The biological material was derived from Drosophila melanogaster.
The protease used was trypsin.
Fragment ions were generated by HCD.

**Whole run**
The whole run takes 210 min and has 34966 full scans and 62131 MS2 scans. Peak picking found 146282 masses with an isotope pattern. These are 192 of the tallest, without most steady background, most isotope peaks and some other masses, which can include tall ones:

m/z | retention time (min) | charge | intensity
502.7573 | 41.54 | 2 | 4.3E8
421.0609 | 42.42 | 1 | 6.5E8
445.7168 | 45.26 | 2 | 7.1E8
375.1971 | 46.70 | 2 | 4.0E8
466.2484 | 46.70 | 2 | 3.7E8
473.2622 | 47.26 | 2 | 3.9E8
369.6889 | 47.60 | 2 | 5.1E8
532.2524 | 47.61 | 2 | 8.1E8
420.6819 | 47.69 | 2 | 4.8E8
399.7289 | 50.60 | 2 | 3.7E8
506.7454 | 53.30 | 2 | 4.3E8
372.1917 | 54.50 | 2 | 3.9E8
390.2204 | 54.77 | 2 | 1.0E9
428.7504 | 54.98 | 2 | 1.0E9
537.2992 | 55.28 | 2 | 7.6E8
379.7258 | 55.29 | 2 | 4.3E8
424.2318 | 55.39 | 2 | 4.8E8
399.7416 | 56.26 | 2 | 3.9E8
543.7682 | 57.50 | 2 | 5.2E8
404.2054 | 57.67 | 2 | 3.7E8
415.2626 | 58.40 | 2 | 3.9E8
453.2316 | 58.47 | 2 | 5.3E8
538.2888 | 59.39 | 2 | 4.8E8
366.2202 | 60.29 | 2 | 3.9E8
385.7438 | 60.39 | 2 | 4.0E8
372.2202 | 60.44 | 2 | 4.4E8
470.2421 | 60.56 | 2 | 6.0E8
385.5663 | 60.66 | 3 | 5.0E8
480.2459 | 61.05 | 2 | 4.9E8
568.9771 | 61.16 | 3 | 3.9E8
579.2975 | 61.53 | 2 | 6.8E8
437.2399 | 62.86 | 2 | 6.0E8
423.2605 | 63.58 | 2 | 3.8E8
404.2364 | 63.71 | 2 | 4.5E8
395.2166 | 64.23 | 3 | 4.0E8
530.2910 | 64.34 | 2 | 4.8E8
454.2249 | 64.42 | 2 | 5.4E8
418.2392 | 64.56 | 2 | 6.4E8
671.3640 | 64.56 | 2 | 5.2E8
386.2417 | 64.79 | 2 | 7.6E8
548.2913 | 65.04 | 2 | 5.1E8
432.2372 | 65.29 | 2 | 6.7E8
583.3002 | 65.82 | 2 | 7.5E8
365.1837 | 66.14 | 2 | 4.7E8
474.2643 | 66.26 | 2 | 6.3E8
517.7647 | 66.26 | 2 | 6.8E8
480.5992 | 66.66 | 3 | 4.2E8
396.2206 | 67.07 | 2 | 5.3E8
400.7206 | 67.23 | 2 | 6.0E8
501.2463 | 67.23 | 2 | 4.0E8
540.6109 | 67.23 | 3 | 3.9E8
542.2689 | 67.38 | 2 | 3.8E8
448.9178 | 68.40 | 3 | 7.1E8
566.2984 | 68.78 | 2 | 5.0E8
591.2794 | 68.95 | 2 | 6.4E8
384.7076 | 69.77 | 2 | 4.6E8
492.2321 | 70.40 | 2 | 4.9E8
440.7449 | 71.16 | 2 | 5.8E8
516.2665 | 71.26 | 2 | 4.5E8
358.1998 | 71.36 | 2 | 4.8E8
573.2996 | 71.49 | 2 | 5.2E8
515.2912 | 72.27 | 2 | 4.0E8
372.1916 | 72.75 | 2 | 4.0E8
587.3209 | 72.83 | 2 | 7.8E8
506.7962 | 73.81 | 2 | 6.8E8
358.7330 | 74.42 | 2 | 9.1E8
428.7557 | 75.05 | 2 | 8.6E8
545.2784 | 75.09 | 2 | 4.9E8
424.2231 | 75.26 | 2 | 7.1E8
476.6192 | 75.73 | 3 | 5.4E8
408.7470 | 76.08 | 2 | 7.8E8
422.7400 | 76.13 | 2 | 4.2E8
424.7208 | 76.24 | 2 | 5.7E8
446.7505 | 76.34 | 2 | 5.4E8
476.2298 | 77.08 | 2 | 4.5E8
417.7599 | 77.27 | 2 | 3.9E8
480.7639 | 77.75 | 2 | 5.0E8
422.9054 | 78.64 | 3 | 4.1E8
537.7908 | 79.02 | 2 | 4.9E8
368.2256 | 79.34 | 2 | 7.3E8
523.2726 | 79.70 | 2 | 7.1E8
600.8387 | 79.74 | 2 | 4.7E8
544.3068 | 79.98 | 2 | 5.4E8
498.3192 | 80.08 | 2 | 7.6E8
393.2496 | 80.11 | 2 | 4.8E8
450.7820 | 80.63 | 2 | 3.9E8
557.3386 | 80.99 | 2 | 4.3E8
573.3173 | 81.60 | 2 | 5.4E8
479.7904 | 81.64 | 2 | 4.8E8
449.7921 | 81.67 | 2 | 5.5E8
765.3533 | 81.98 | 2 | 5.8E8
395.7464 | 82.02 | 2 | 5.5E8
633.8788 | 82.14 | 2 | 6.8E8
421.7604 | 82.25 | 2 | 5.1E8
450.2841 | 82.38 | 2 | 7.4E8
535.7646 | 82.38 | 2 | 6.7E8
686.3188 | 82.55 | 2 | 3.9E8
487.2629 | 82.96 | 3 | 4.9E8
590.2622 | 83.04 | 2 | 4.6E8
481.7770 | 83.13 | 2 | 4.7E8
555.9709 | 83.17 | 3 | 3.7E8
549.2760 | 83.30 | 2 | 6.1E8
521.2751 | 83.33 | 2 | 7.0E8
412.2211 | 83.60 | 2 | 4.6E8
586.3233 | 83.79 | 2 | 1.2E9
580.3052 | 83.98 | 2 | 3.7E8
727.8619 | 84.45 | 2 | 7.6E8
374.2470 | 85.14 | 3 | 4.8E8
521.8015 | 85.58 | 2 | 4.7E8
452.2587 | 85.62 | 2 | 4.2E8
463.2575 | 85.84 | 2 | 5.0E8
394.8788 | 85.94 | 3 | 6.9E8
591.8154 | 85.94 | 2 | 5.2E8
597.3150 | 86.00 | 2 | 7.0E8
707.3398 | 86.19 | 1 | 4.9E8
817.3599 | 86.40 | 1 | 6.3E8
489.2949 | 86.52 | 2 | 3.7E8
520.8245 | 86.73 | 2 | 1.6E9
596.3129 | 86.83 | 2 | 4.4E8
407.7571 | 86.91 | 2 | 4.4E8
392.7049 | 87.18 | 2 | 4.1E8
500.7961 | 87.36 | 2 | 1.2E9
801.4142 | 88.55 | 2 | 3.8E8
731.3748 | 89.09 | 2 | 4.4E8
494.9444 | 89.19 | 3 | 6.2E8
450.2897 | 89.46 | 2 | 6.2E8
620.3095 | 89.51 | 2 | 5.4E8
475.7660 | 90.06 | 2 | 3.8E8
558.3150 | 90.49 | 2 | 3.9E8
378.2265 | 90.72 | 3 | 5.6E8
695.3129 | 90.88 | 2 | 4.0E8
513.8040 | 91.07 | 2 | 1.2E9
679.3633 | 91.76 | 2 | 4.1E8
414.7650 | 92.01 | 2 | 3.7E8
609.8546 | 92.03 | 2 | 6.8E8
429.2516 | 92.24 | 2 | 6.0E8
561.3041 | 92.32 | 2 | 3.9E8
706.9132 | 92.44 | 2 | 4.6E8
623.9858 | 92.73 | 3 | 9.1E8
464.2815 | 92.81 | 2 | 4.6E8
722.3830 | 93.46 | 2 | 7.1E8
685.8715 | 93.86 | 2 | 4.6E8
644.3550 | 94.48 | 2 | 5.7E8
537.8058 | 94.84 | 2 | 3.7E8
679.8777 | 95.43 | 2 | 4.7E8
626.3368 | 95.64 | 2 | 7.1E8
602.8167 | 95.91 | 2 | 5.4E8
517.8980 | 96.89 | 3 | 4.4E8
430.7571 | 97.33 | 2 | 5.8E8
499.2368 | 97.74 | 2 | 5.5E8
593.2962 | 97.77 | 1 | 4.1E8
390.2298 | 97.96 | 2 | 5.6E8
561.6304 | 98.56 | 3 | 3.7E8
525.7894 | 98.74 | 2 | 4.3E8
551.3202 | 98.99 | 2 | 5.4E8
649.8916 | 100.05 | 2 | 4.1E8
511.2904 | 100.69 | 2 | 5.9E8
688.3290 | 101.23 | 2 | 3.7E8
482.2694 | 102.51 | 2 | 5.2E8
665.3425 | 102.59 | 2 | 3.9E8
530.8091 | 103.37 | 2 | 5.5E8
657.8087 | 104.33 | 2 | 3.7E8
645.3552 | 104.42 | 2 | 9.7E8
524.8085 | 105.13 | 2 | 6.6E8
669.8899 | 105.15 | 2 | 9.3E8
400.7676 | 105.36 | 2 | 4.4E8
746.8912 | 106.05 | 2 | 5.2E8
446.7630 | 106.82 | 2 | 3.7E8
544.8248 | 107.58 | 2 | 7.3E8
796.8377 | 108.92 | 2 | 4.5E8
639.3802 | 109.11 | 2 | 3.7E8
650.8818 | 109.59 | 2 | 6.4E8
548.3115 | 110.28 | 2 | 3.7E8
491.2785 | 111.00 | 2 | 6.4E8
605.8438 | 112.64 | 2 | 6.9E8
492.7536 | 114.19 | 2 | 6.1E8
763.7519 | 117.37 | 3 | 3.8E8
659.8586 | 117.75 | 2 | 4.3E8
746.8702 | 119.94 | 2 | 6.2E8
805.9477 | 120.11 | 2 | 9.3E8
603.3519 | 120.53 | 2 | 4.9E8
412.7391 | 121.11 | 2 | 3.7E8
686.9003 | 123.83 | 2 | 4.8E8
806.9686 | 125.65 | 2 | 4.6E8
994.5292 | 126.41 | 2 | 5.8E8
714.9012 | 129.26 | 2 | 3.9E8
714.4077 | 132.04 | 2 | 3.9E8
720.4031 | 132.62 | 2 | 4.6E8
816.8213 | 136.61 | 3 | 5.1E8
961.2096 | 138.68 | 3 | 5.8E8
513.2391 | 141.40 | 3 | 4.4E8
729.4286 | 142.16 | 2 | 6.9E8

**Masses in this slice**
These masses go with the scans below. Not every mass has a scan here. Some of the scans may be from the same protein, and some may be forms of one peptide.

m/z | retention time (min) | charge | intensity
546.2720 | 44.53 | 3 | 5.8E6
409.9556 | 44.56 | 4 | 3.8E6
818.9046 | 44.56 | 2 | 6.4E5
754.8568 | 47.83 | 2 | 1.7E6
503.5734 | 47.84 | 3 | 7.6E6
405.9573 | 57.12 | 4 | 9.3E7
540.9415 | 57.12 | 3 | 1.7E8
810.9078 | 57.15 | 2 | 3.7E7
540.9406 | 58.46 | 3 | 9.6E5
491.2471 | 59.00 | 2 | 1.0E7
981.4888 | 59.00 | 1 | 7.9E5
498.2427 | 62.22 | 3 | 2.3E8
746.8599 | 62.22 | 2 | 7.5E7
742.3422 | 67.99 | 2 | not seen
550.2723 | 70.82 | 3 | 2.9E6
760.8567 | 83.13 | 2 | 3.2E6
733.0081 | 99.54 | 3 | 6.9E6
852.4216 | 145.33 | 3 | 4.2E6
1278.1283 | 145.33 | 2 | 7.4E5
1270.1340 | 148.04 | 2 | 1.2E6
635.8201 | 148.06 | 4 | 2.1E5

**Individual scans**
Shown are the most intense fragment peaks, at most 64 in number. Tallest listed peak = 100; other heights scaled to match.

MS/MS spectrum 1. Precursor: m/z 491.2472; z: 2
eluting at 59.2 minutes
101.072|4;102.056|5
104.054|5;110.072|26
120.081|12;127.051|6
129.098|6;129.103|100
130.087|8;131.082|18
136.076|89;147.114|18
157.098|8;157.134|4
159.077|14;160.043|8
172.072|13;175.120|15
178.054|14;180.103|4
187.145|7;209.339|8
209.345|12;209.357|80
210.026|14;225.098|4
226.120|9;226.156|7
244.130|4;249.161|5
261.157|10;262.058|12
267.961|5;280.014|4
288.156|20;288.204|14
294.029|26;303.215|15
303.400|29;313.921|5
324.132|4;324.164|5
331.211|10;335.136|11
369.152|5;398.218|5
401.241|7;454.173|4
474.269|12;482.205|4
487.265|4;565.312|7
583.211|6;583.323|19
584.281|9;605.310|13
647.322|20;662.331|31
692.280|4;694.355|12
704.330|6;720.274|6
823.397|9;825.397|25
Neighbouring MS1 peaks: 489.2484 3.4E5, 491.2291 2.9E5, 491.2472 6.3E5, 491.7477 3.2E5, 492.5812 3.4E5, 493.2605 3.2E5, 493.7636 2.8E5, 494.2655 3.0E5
Candidates, best first: {"GVYGMGQAAK": "confident"}
Peak annotations:
129.10  a2
136.08  imm Y
662.33  y7
825.40  y8
147.11  y1
605.31  y6
474.27  y5
130.09  y1-17
157.10  b2
104.05  imm M
101.07  imm Q

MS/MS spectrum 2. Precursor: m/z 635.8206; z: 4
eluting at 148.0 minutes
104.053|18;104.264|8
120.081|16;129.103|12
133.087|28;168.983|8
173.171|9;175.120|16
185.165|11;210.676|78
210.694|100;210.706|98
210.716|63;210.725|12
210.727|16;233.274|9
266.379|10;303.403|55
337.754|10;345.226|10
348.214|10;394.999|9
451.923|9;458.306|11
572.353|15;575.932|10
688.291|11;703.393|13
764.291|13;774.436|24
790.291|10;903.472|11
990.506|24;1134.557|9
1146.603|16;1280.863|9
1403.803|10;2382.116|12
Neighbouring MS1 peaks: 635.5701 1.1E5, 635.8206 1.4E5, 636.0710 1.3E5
Candidates, best first: {"LC[Carbamidomethyl]NNMMLAISMIGVSEAMNLAVR as its M+2 isotope": "probable"}
Peak annotations:
774.44  y7
990.51  y9
104.05  imm M
175.12  y1
1146.60  y11
572.35  y5
703.39  y6
764.29  b6
458.31  y4
903.47  y8
345.23  y3

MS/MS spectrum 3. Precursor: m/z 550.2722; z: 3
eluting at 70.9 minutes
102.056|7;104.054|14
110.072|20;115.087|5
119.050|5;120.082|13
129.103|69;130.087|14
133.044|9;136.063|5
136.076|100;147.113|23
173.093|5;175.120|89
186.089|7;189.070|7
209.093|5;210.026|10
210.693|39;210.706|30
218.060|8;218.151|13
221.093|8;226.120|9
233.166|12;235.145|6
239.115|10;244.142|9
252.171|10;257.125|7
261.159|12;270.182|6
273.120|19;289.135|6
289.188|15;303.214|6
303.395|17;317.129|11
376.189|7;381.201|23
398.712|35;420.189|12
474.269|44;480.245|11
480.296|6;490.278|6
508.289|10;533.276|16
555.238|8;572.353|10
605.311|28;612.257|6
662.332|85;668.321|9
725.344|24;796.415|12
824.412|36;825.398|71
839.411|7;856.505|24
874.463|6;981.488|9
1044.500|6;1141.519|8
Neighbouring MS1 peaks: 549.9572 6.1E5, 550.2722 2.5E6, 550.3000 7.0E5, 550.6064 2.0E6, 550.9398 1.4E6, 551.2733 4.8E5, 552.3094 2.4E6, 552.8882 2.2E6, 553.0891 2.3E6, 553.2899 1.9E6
Compared with scan 1, the neutral mass is about 667.31 Da heavier. The peaks in common include scan 1's y1, y5, y6, y7 and y8. Shifted by that mass: scan 1's b2 to 824.41 (b7 here).
Candidates, best first: {"[Formyl]-KITHC[Carbamidomethyl]GVYGMGQAAK": "possible", "K[Formyl]ITHC[Carbamidomethyl]GVYGMGQAAK": "unlikely"}
The doubt is over which residue is modified.
Peak annotations under the best match:
136.08  imm Y
662.33  y7
825.40  y8
129.10  a1
474.27  y5
824.41  b7
605.31  y6
725.34  b6
147.11  y1
110.07  imm H
289.19  y3
130.09  y1-17
104.05  imm M
218.15  y2
796.42  a7
317.13  internal C[Carbamidomethyl]GV
239.12  internal TH
508.29  b4
252.17  b2-18
981.49  y10
668.32  b5
133.04  imm C(cam)
218.06  internal C[Carbamidomethyl]G
221.09  internal YG
1141.52  y11
186.09  internal GQ
257.13  internal GQA
189.07  internal GM
1044.50  b9
490.28  b4-18
480.30  a4
270.18  b2

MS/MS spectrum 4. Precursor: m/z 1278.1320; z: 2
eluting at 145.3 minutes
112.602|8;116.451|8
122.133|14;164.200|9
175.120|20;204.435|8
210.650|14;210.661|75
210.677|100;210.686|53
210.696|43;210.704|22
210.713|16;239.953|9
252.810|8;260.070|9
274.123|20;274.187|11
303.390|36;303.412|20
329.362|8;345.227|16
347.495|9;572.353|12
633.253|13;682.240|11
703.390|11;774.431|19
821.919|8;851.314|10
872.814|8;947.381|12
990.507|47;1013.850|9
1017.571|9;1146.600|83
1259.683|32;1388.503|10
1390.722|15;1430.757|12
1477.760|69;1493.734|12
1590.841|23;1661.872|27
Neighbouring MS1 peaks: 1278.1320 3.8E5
Candidates, best first: {"LC[Carbamidomethyl]NNMM[Oxidation]LAISMIGVSEAMNLAVR as its M+1 isotope": "probable"}
Peak annotations:
1146.60  y11
1477.76  y14
990.51  y9
1259.68  y12
1661.87  y16
1590.84  y15
175.12  y1
274.12  b2
774.43  y7
345.23  y3
1390.72  y13
633.25  b5
947.38  b8-17
572.35  y5
703.39  y6
274.19  y2

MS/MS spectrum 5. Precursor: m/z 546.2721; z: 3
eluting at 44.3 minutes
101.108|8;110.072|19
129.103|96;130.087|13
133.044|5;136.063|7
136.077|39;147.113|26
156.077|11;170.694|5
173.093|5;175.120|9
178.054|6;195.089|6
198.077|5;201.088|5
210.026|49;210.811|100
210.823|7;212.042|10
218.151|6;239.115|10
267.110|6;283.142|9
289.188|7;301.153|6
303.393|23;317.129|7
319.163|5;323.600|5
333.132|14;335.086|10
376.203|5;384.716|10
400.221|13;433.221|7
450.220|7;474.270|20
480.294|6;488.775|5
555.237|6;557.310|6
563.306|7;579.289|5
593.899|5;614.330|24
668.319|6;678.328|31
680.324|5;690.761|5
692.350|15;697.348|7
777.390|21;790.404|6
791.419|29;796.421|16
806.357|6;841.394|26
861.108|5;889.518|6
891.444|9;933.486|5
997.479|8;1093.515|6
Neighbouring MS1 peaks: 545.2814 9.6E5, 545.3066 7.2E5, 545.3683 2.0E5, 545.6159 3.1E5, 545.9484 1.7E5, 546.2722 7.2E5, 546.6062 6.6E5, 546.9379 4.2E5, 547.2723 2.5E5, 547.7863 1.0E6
Candidates, best first: {"KITHC[Carbamidomethyl]GVYGM[Oxidation]GQAAK": "confident"}
Peak annotations:
129.10  y1-18
136.08  imm Y
678.33  y7
841.39  y8
147.11  y1
614.33  y7-64
777.39  y8-64
474.27  y5
110.07  imm H
796.42  b7
400.22  y4-17
130.09  y1-17
101.11  a1
997.48  y10
289.19  y3
697.35  b6
317.13  internal C[Carbamidomethyl]GV
480.29  b4
557.31  y6-64
1093.52  y11-64
218.15  y2
680.32  b6-17
133.04  imm C(cam)
933.49  y10-64
Likely also present: DGKVEISSEK (2+), giving b3 301.15, y4 450.22, y5 563.31, y6 692.35, y7 791.42

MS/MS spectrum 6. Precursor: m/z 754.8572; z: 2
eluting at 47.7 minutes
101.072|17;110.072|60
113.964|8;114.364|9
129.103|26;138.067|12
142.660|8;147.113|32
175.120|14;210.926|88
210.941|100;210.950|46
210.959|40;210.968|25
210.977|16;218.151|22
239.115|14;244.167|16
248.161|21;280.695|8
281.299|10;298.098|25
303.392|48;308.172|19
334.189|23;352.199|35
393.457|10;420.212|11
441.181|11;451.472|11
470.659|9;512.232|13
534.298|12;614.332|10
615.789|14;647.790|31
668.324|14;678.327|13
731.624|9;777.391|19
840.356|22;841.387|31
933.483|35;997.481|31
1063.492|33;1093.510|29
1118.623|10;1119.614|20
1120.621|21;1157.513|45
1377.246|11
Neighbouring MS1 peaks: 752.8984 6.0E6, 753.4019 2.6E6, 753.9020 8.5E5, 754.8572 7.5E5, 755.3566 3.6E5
Relative to scan 5, the neutral mass is about 128.09 Da lighter. Recurring here: that scan's y1, y2, y7, y8 and y10. Moved by the same mass: that scan's b4 to 352.20 (b3 here), b7 to 668.32 (b6 here).
Candidates, best first: {"ITHC[Carbamidomethyl]GVYGM[Oxidation]GQAAK": "confident"}
Peak annotations:
110.07  imm H
1157.51  y11
352.20  b3
933.48  y10-64
147.11  y1
647.79  y12(2+)
997.48  y10
841.39  y8
1093.51  y11-64
129.10  y1-18
334.19  b3-18
218.15  y2
777.39  y8-64
101.07  imm Q
615.79  y12-64(2+)
668.32  b6
512.23  b4
678.33  y7
614.33  y7-64

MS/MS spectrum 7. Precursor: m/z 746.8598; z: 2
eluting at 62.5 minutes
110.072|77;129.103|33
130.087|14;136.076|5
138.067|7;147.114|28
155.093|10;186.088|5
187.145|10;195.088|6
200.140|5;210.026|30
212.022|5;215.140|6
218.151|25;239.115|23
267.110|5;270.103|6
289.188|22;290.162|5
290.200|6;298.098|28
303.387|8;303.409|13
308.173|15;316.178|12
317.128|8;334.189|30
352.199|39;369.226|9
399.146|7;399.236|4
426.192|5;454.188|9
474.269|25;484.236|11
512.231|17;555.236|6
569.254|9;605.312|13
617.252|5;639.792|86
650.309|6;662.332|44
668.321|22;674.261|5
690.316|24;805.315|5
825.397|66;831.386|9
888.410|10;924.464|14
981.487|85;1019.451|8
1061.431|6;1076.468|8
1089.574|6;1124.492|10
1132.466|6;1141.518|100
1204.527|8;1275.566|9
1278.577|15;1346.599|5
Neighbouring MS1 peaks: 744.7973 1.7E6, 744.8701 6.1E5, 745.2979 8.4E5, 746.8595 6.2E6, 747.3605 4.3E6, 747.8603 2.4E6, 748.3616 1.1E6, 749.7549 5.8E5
Against scan 6, the neutral mass is about 15.99 Da lighter. Recurring here: that scan's b3, b4, b6, y1 and y2. Moved by the same mass, divided by the ion's charge: scan 6's y7 to 662.33, y8 to 825.40, y10 to 981.49, y11 to 1141.52, y12(2+) to 639.79.
Candidates, best first: {"ITHC[Carbamidomethyl]GVYGMGQAAK": "confident"}
Peak annotations:
1141.52  y11
639.79  y12(2+)
981.49  y10
110.07  imm H
825.40  y8
662.33  y7
352.20  b3
129.10  y1-18
334.19  b3-18
298.10  internal HC[Carbamidomethyl]
147.11  y1
218.15  y2
474.27  y5
690.32  y13(2+)
239.12  internal TH
289.19  y3
668.32  b6
512.23  b4
1278.58  y12
924.46  y9
130.09  y1-17
605.31  y6
484.24  a4
888.41  b8
1124.49  y11-17
187.15  a2
831.39  b7
569.25  b5
454.19  internal HC[Carbamidomethyl]GV
1275.57  b12
1019.45  b9
317.13  internal C[Carbamidomethyl]GV
1204.53  b11
1076.47  b10
399.15  internal THC[Carbamidomethyl]
650.31  b6-18
215.14  b2
270.10  internal HC[Carbamidomethyl]-28
200.14  y2-18
186.09  internal GQ
136.08  imm Y
1346.60  b13
399.24  y4-18

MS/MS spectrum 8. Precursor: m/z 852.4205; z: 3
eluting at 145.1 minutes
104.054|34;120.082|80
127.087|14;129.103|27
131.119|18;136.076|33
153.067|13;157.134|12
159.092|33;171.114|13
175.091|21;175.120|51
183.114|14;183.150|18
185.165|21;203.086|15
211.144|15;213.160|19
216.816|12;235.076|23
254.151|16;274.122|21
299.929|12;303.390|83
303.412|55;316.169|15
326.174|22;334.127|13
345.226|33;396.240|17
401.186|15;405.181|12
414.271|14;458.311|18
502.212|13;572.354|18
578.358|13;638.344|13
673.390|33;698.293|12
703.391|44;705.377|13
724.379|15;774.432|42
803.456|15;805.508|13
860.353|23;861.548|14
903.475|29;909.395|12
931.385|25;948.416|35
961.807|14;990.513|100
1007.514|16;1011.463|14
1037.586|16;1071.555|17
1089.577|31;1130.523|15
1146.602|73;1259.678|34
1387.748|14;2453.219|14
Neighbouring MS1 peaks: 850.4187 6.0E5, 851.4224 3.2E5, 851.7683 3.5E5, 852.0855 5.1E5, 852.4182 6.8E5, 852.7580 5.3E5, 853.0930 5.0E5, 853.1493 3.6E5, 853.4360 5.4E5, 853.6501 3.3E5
Candidates, best first: {"LC[Carbamidomethyl]NNMMLAISM[Oxidation]IGVSEAMNLAVR as its M+1 isotope": "confident"}
Peak annotations:
990.51  y9
1146.60  y11
175.12  y1
703.39  y6
774.43  y7
948.42  b8
104.05  imm M
1259.68  y12
345.23  y3
1089.58  y10
903.48  y8
931.39  b8-17
235.08  internal SM[Oxidation]
860.35  b7-17
274.12  b2
175.09  internal AM-28
572.35  y5
458.31  y4
1071.56  y10-18
316.17  internal MLA
203.09  internal AM
1130.52  b10-18
502.21  b4
171.11  internal IG
405.18  internal SM[Oxidation]IG

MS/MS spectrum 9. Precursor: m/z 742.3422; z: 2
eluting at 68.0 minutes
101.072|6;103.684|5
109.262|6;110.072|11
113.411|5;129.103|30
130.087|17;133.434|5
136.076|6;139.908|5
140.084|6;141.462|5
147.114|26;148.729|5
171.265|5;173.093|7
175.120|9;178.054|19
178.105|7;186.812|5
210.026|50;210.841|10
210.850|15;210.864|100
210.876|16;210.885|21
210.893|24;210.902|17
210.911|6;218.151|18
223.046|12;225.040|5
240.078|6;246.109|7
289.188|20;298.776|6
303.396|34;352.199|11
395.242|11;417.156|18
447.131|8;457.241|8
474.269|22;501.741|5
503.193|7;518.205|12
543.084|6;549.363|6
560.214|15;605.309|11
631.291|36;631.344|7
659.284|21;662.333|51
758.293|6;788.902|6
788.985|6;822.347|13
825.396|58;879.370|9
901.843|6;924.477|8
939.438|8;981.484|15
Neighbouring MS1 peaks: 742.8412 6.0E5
Against scan 7, this peptide measures about 9.04 Da lighter. Shared peaks include scan 7's y1, y2, y3, y5, y6, y7, y8 and y10. Shifted by that mass: scan 7's b4 to 503.19, b5 to 560.21, b6 to 659.28, b7 to 822.35, b8 to 879.37.
Candidates, best first: {"ITHC[Trioxidation]GVYGMGQAAK": "probable"}
Peak annotations:
825.40  y8
662.33  y7
631.29  a6
129.10  y1-18
147.11  y1
474.27  y5
659.28  b6
289.19  y3
218.15  y2
130.09  y1-17
560.21  b5
981.48  y10
822.35  b7
352.20  b3
110.07  imm H
605.31  y6
879.37  b8
447.13  internal THC[Trioxidation]G
457.24  y5-17
503.19  b4
136.08  imm Y
101.07  imm Q

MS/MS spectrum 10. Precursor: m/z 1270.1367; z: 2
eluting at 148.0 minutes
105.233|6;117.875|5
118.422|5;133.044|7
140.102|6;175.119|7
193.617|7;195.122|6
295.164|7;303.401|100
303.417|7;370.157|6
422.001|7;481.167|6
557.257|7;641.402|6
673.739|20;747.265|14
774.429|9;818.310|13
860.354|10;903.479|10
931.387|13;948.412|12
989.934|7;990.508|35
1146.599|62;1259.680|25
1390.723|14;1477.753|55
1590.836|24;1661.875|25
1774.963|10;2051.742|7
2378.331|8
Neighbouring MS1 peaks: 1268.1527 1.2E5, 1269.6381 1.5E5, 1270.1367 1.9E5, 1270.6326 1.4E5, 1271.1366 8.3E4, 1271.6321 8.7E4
Candidates, best first: {"LC[Carbamidomethyl]NNMMLAISMIGVSEAMNLAVR as its M+1 isotope": "confident"}
Peak annotations:
1146.60  y11
1477.75  y14
990.51  y9
1259.68  y12
1661.88  y16
1590.84  y15
747.27  b6-17
1390.72  y13
931.39  b8-17
948.41  b8
860.35  b7-17
1774.96  y17
903.48  y8
774.43  y7
175.12  y1
133.04  imm C(cam)
370.16  b3-18

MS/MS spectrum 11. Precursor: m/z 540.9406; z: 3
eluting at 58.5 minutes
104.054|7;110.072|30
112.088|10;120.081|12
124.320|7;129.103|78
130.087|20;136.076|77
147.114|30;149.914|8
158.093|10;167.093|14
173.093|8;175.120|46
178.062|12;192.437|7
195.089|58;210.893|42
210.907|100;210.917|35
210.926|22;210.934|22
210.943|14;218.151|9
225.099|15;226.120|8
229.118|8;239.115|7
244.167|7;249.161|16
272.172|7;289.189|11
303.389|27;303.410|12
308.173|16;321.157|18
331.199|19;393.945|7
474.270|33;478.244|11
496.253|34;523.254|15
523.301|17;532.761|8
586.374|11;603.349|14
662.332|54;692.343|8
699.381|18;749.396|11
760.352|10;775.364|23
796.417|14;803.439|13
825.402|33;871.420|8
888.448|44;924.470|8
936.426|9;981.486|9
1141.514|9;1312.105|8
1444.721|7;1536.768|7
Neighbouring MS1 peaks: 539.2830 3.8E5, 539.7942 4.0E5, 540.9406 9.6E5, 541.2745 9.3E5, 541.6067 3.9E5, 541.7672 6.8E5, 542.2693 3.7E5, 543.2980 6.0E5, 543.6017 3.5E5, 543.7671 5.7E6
Relative to scan 5, this peptide measures about 15.99 Da lighter. Shared peaks include that scan's b7, y1, y2, y3 and y5. Shifted by that mass: scan 5's y7 to 662.33, y8 to 825.40, y10 to 981.49.
Candidates, best first: {"KITHC[Carbamidomethyl]GVYGMGQAAK": "confident"}
Peak annotations:
129.10  y1-18
136.08  imm Y
662.33  y7
825.40  y8
474.27  y5
147.11  y1
110.07  imm H
130.09  y1-17
796.42  b7
289.19  y3
981.49  y10
218.15  y2
1141.51  y11
924.47  y9
104.05  imm M

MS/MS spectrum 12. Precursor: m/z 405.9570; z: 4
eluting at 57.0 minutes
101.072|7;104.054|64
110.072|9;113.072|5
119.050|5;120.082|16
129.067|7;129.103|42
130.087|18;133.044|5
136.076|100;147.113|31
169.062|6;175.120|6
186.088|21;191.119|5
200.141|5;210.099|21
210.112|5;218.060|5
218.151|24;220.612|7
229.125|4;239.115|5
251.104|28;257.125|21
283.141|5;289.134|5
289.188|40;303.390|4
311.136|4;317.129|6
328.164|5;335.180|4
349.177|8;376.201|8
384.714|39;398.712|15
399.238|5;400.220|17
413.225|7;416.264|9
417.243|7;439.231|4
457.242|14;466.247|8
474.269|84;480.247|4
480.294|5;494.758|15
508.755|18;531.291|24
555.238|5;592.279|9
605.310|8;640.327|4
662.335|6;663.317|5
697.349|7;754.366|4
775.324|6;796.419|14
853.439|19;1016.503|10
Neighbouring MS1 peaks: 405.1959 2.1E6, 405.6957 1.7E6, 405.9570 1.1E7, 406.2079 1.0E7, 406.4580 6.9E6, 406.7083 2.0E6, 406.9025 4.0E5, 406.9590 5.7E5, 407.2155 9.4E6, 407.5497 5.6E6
Same neutral mass as scan 11, in a different charge state, but 2 min earlier. The peaks in common include scan 11's b7, y1, y2, y3, y5 and y7.
Candidates, best first: {"KITHC[Carbamidomethyl]GVYGMGQAAK": "confident"}
Peak annotations:
136.08  imm Y
474.27  y5
104.05  imm M
129.10  y1-18
289.19  y3
147.11  y1
218.15  y2
257.13  internal GQA
186.09  internal GQ
130.09  y1-17
508.76  b9(2+)
400.22  y4-17
398.71  b7(2+)
457.24  y5-17
796.42  b7
1016.50  b9
110.07  imm H
349.18  b6(2+)
605.31  y6
697.35  b6
101.07  imm Q
417.24  y4
317.13  internal C[Carbamidomethyl]GV
662.34  y7
399.24  y4-18
200.14  y2-18
328.16  internal GQAA
480.29  b4
239.12  internal TH
133.04  imm C(cam)
218.06  internal C[Carbamidomethyl]G
480.25  b8(2+)
640.33  b5
229.13  y5-17(2+)

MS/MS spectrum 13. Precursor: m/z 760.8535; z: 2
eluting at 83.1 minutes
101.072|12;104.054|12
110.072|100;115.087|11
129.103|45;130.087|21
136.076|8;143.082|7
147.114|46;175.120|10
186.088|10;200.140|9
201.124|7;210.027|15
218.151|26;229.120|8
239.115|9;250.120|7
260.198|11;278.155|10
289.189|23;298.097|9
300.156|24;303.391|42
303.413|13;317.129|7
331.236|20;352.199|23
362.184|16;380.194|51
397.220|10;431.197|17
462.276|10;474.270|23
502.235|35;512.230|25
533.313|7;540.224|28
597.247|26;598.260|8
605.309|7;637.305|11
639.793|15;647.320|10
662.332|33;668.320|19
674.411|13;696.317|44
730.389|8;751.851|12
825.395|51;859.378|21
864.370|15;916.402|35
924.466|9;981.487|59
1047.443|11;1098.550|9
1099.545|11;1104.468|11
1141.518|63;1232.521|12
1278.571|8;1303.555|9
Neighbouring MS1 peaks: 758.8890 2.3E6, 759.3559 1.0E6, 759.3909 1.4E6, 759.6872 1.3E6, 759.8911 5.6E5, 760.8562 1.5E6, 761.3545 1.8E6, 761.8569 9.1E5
Relative to scan 7, this peptide measures about 27.99 Da heavier. Recurring here: that scan's y6, y7, y8, y9, y10, y11, y12 and y12(2+). Shifted by that mass: scan 7's b3 to 380.19, b4 to 540.22, b5 to 597.25, b6 to 696.32, b7 to 859.38.
Candidates, best first: {"[Formyl]-ITHC[Carbamidomethyl]GVYGMGQAAK": "probable"}
Peak annotations:
110.07  imm H
1141.52  y11
981.49  y10
825.40  y8
380.19  b3
147.11  y1
129.10  y1-18
696.32  b6
916.40  b8
662.33  y7
540.22  b4
218.15  y2
597.25  b5
512.23  a4
289.19  y3
352.20  a3
474.27  y5
859.38  b7
130.09  y1-17
668.32  a6
362.18  b3-18
639.79  y12(2+)
1232.52  b11
101.07  imm Q
104.05  imm M
751.85  prec-18(2+)
115.09  internal AA-28
1047.44  b9
1104.47  b10
186.09  internal GQ
924.47  y9
1303.56  b12
298.10  internal HC[Carbamidomethyl]
200.14  y2-18
239.12  internal TH
136.08  imm Y
1278.57  y12
201.12  y2-17
143.08  internal AA
317.13  internal C[Carbamidomethyl]GV
605.31  y6

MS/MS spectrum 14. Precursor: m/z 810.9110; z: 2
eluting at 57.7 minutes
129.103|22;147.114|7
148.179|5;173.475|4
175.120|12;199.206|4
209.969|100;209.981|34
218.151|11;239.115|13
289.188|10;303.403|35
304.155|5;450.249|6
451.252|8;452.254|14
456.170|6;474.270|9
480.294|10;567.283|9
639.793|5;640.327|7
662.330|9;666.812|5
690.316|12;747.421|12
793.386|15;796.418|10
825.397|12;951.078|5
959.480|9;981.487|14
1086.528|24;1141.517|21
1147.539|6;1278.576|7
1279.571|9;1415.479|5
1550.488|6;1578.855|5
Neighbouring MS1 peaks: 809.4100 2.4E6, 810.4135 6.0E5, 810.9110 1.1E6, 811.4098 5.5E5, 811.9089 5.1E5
Same neutral mass as scan 11, at another charge. Shared peaks include that scan's y1, y2, y3, y5, y7, y8, y10 and y11.
Candidates, best first: {"KITHC[Carbamidomethyl]GVYGMGQAAK": "confident"}
Peak annotations:
129.10  y1-18
1141.52  y11
981.49  y10
825.40  y8
690.32  y13(2+)
218.15  y2
289.19  y3
480.29  b4
796.42  b7
474.27  y5
1279.57  y12 13C
959.48  b8
662.33  y7
640.33  b5
147.11  y1
1278.58  y12
456.17  internal THC[Carbamidomethyl]G
1147.54  b10
666.81  b12(2+)
639.79  y12(2+)

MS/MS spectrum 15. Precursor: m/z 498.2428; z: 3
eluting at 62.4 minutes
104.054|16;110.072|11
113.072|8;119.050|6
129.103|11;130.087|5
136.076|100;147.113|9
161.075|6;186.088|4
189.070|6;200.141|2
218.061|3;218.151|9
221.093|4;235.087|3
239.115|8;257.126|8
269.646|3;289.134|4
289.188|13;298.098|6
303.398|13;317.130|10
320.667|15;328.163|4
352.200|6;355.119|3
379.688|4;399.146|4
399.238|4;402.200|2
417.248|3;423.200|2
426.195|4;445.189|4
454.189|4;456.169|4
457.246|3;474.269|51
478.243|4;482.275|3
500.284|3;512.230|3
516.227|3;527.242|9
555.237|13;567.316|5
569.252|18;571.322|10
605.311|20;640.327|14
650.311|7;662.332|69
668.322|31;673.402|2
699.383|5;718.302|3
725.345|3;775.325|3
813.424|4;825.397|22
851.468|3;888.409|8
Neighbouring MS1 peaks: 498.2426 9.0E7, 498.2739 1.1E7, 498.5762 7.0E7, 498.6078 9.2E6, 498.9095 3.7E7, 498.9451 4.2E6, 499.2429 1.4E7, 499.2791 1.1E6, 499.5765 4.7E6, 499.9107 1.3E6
The same neutral mass as scan 7, in a different charge state and at about the same time. Recurring here: that scan's b8, y1, y2, y3, y5, y6, y7 and y8.
Candidates, best first: {"ITHC[Carbamidomethyl]GVYGMGQAAK": "confident"}
Peak annotations:
136.08  imm Y
662.33  y7
474.27  y5
668.32  b6
825.40  y8
605.31  y6
569.25  b5
104.05  imm M
640.33  a6
289.19  y3
129.10  y1-18
110.07  imm H
317.13  internal C[Carbamidomethyl]GV
218.15  y2
147.11  y1
888.41  b8
257.13  internal GQA
239.12  internal TH
650.31  b6-18
298.10  internal HC[Carbamidomethyl]
189.07  internal GM
352.20  b3
161.08  internal GM-28
130.09  y1-17
399.24  y4-18
186.09  internal GQ
221.09  internal YG
456.17  internal THC[Carbamidomethyl]G
399.15  internal THC[Carbamidomethyl]
454.19  internal HC[Carbamidomethyl]GV
328.16  internal GQAA
417.25  y4
218.06  internal C[Carbamidomethyl]G
457.25  y5-17
512.23  b4
355.12  internal HC[Carbamidomethyl]G
200.14  y2-18

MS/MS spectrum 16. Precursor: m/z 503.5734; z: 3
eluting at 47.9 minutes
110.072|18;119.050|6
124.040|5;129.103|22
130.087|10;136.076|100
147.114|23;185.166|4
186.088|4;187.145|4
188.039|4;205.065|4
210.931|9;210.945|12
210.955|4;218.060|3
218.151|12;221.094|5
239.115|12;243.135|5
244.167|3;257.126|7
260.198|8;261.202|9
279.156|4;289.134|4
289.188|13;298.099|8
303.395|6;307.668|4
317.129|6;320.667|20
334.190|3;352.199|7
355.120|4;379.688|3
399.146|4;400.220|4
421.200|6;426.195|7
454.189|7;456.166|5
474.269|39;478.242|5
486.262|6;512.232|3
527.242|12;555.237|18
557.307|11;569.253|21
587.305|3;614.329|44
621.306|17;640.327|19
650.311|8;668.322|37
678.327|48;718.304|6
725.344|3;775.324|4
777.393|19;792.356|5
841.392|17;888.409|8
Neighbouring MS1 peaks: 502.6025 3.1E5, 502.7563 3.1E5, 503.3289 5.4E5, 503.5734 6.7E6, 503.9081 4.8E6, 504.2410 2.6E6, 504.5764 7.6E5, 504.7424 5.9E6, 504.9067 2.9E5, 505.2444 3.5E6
Same neutral mass as scan 6, in a different charge state and at about the same time. Shared peaks include scan 6's b3, b4, b6, y1, y2, y7 and y8.
Candidates, best first: {"ITHC[Carbamidomethyl]GVYGM[Oxidation]GQAAK": "confident"}
Peak annotations:
136.08  imm Y
678.33  y7
614.33  y7-64
474.27  y5
668.32  b6
147.11  y1
129.10  y1-18
569.25  b5
777.39  y8-64
640.33  a6
110.07  imm H
621.31  y6
841.39  y8
289.19  y3
239.12  internal TH
218.15  y2
557.31  y6-64
130.09  y1-17
888.41  b8
650.31  b6-18
298.10  internal HC[Carbamidomethyl]
257.13  internal GQA
352.20  b3
454.19  internal HC[Carbamidomethyl]GV
317.13  internal C[Carbamidomethyl]GV
421.20  y8(2+)
456.17  internal THC[Carbamidomethyl]G
221.09  internal YG
186.09  internal GQ
205.07  internal GM[Oxidation]
187.15  a2
399.15  internal THC[Carbamidomethyl]
355.12  internal HC[Carbamidomethyl]G
400.22  y4-17
512.23  b4
218.06  internal C[Carbamidomethyl]G
334.19  b3-18

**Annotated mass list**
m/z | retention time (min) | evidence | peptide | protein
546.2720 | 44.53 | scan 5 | KITHC[Carbamidomethyl]GVYGM[Oxidation]GQAAK | Hibadh
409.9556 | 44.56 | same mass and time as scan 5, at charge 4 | KITHC[Carbamidomethyl]GVYGM[Oxidation]GQAAK | Hibadh
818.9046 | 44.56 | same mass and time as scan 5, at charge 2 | KITHC[Carbamidomethyl]GVYGM[Oxidation]GQAAK | Hibadh
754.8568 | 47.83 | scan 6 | ITHC[Carbamidomethyl]GVYGM[Oxidation]GQAAK | Hibadh
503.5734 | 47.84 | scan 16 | ITHC[Carbamidomethyl]GVYGM[Oxidation]GQAAK | Hibadh
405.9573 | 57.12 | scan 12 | KITHC[Carbamidomethyl]GVYGMGQAAK | Hibadh
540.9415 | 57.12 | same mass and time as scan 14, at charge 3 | KITHC[Carbamidomethyl]GVYGMGQAAK | Hibadh
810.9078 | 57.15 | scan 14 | KITHC[Carbamidomethyl]GVYGMGQAAK | Hibadh
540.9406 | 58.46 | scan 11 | KITHC[Carbamidomethyl]GVYGMGQAAK | Hibadh
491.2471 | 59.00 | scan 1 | GVYGMGQAAK | Hibadh
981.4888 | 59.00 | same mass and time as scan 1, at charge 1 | GVYGMGQAAK | Hibadh
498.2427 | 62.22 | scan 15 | ITHC[Carbamidomethyl]GVYGMGQAAK | Hibadh
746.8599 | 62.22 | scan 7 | ITHC[Carbamidomethyl]GVYGMGQAAK | Hibadh
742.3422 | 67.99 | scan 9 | ITHC[Trioxidation]GVYGMGQAAK | Hibadh
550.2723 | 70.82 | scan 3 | [Formyl]-KITHC[Carbamidomethyl]GVYGMGQAAK (site uncertain) | Hibadh
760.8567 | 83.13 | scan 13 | [Formyl]-ITHC[Carbamidomethyl]GVYGMGQAAK | Hibadh
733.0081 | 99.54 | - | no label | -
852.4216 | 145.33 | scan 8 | LC[Carbamidomethyl]NNMMLAISM[Oxidation]IGVSEAMNLAVR as its M+1 isotope | Hibadh
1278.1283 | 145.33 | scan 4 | LC[Carbamidomethyl]NNMM[Oxidation]LAISMIGVSEAMNLAVR as its M+1 isotope | Hibadh
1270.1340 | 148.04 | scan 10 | LC[Carbamidomethyl]NNMMLAISMIGVSEAMNLAVR as its M+1 isotope | Hibadh
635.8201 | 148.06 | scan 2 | LC[Carbamidomethyl]NNMMLAISMIGVSEAMNLAVR as its M+2 isotope | Hibadh

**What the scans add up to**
- Scans 1, 2, 3, 4, 5, 6, 7, 8, 9, 10, 11, 12, 13, 14, 15 and 16: 4 peptides of 3-hydroxyisobutyrate dehydrogenase, mitochondrial (Hibadh, Q9V8M5). These scans cover residues 182-219 of its 324 residues.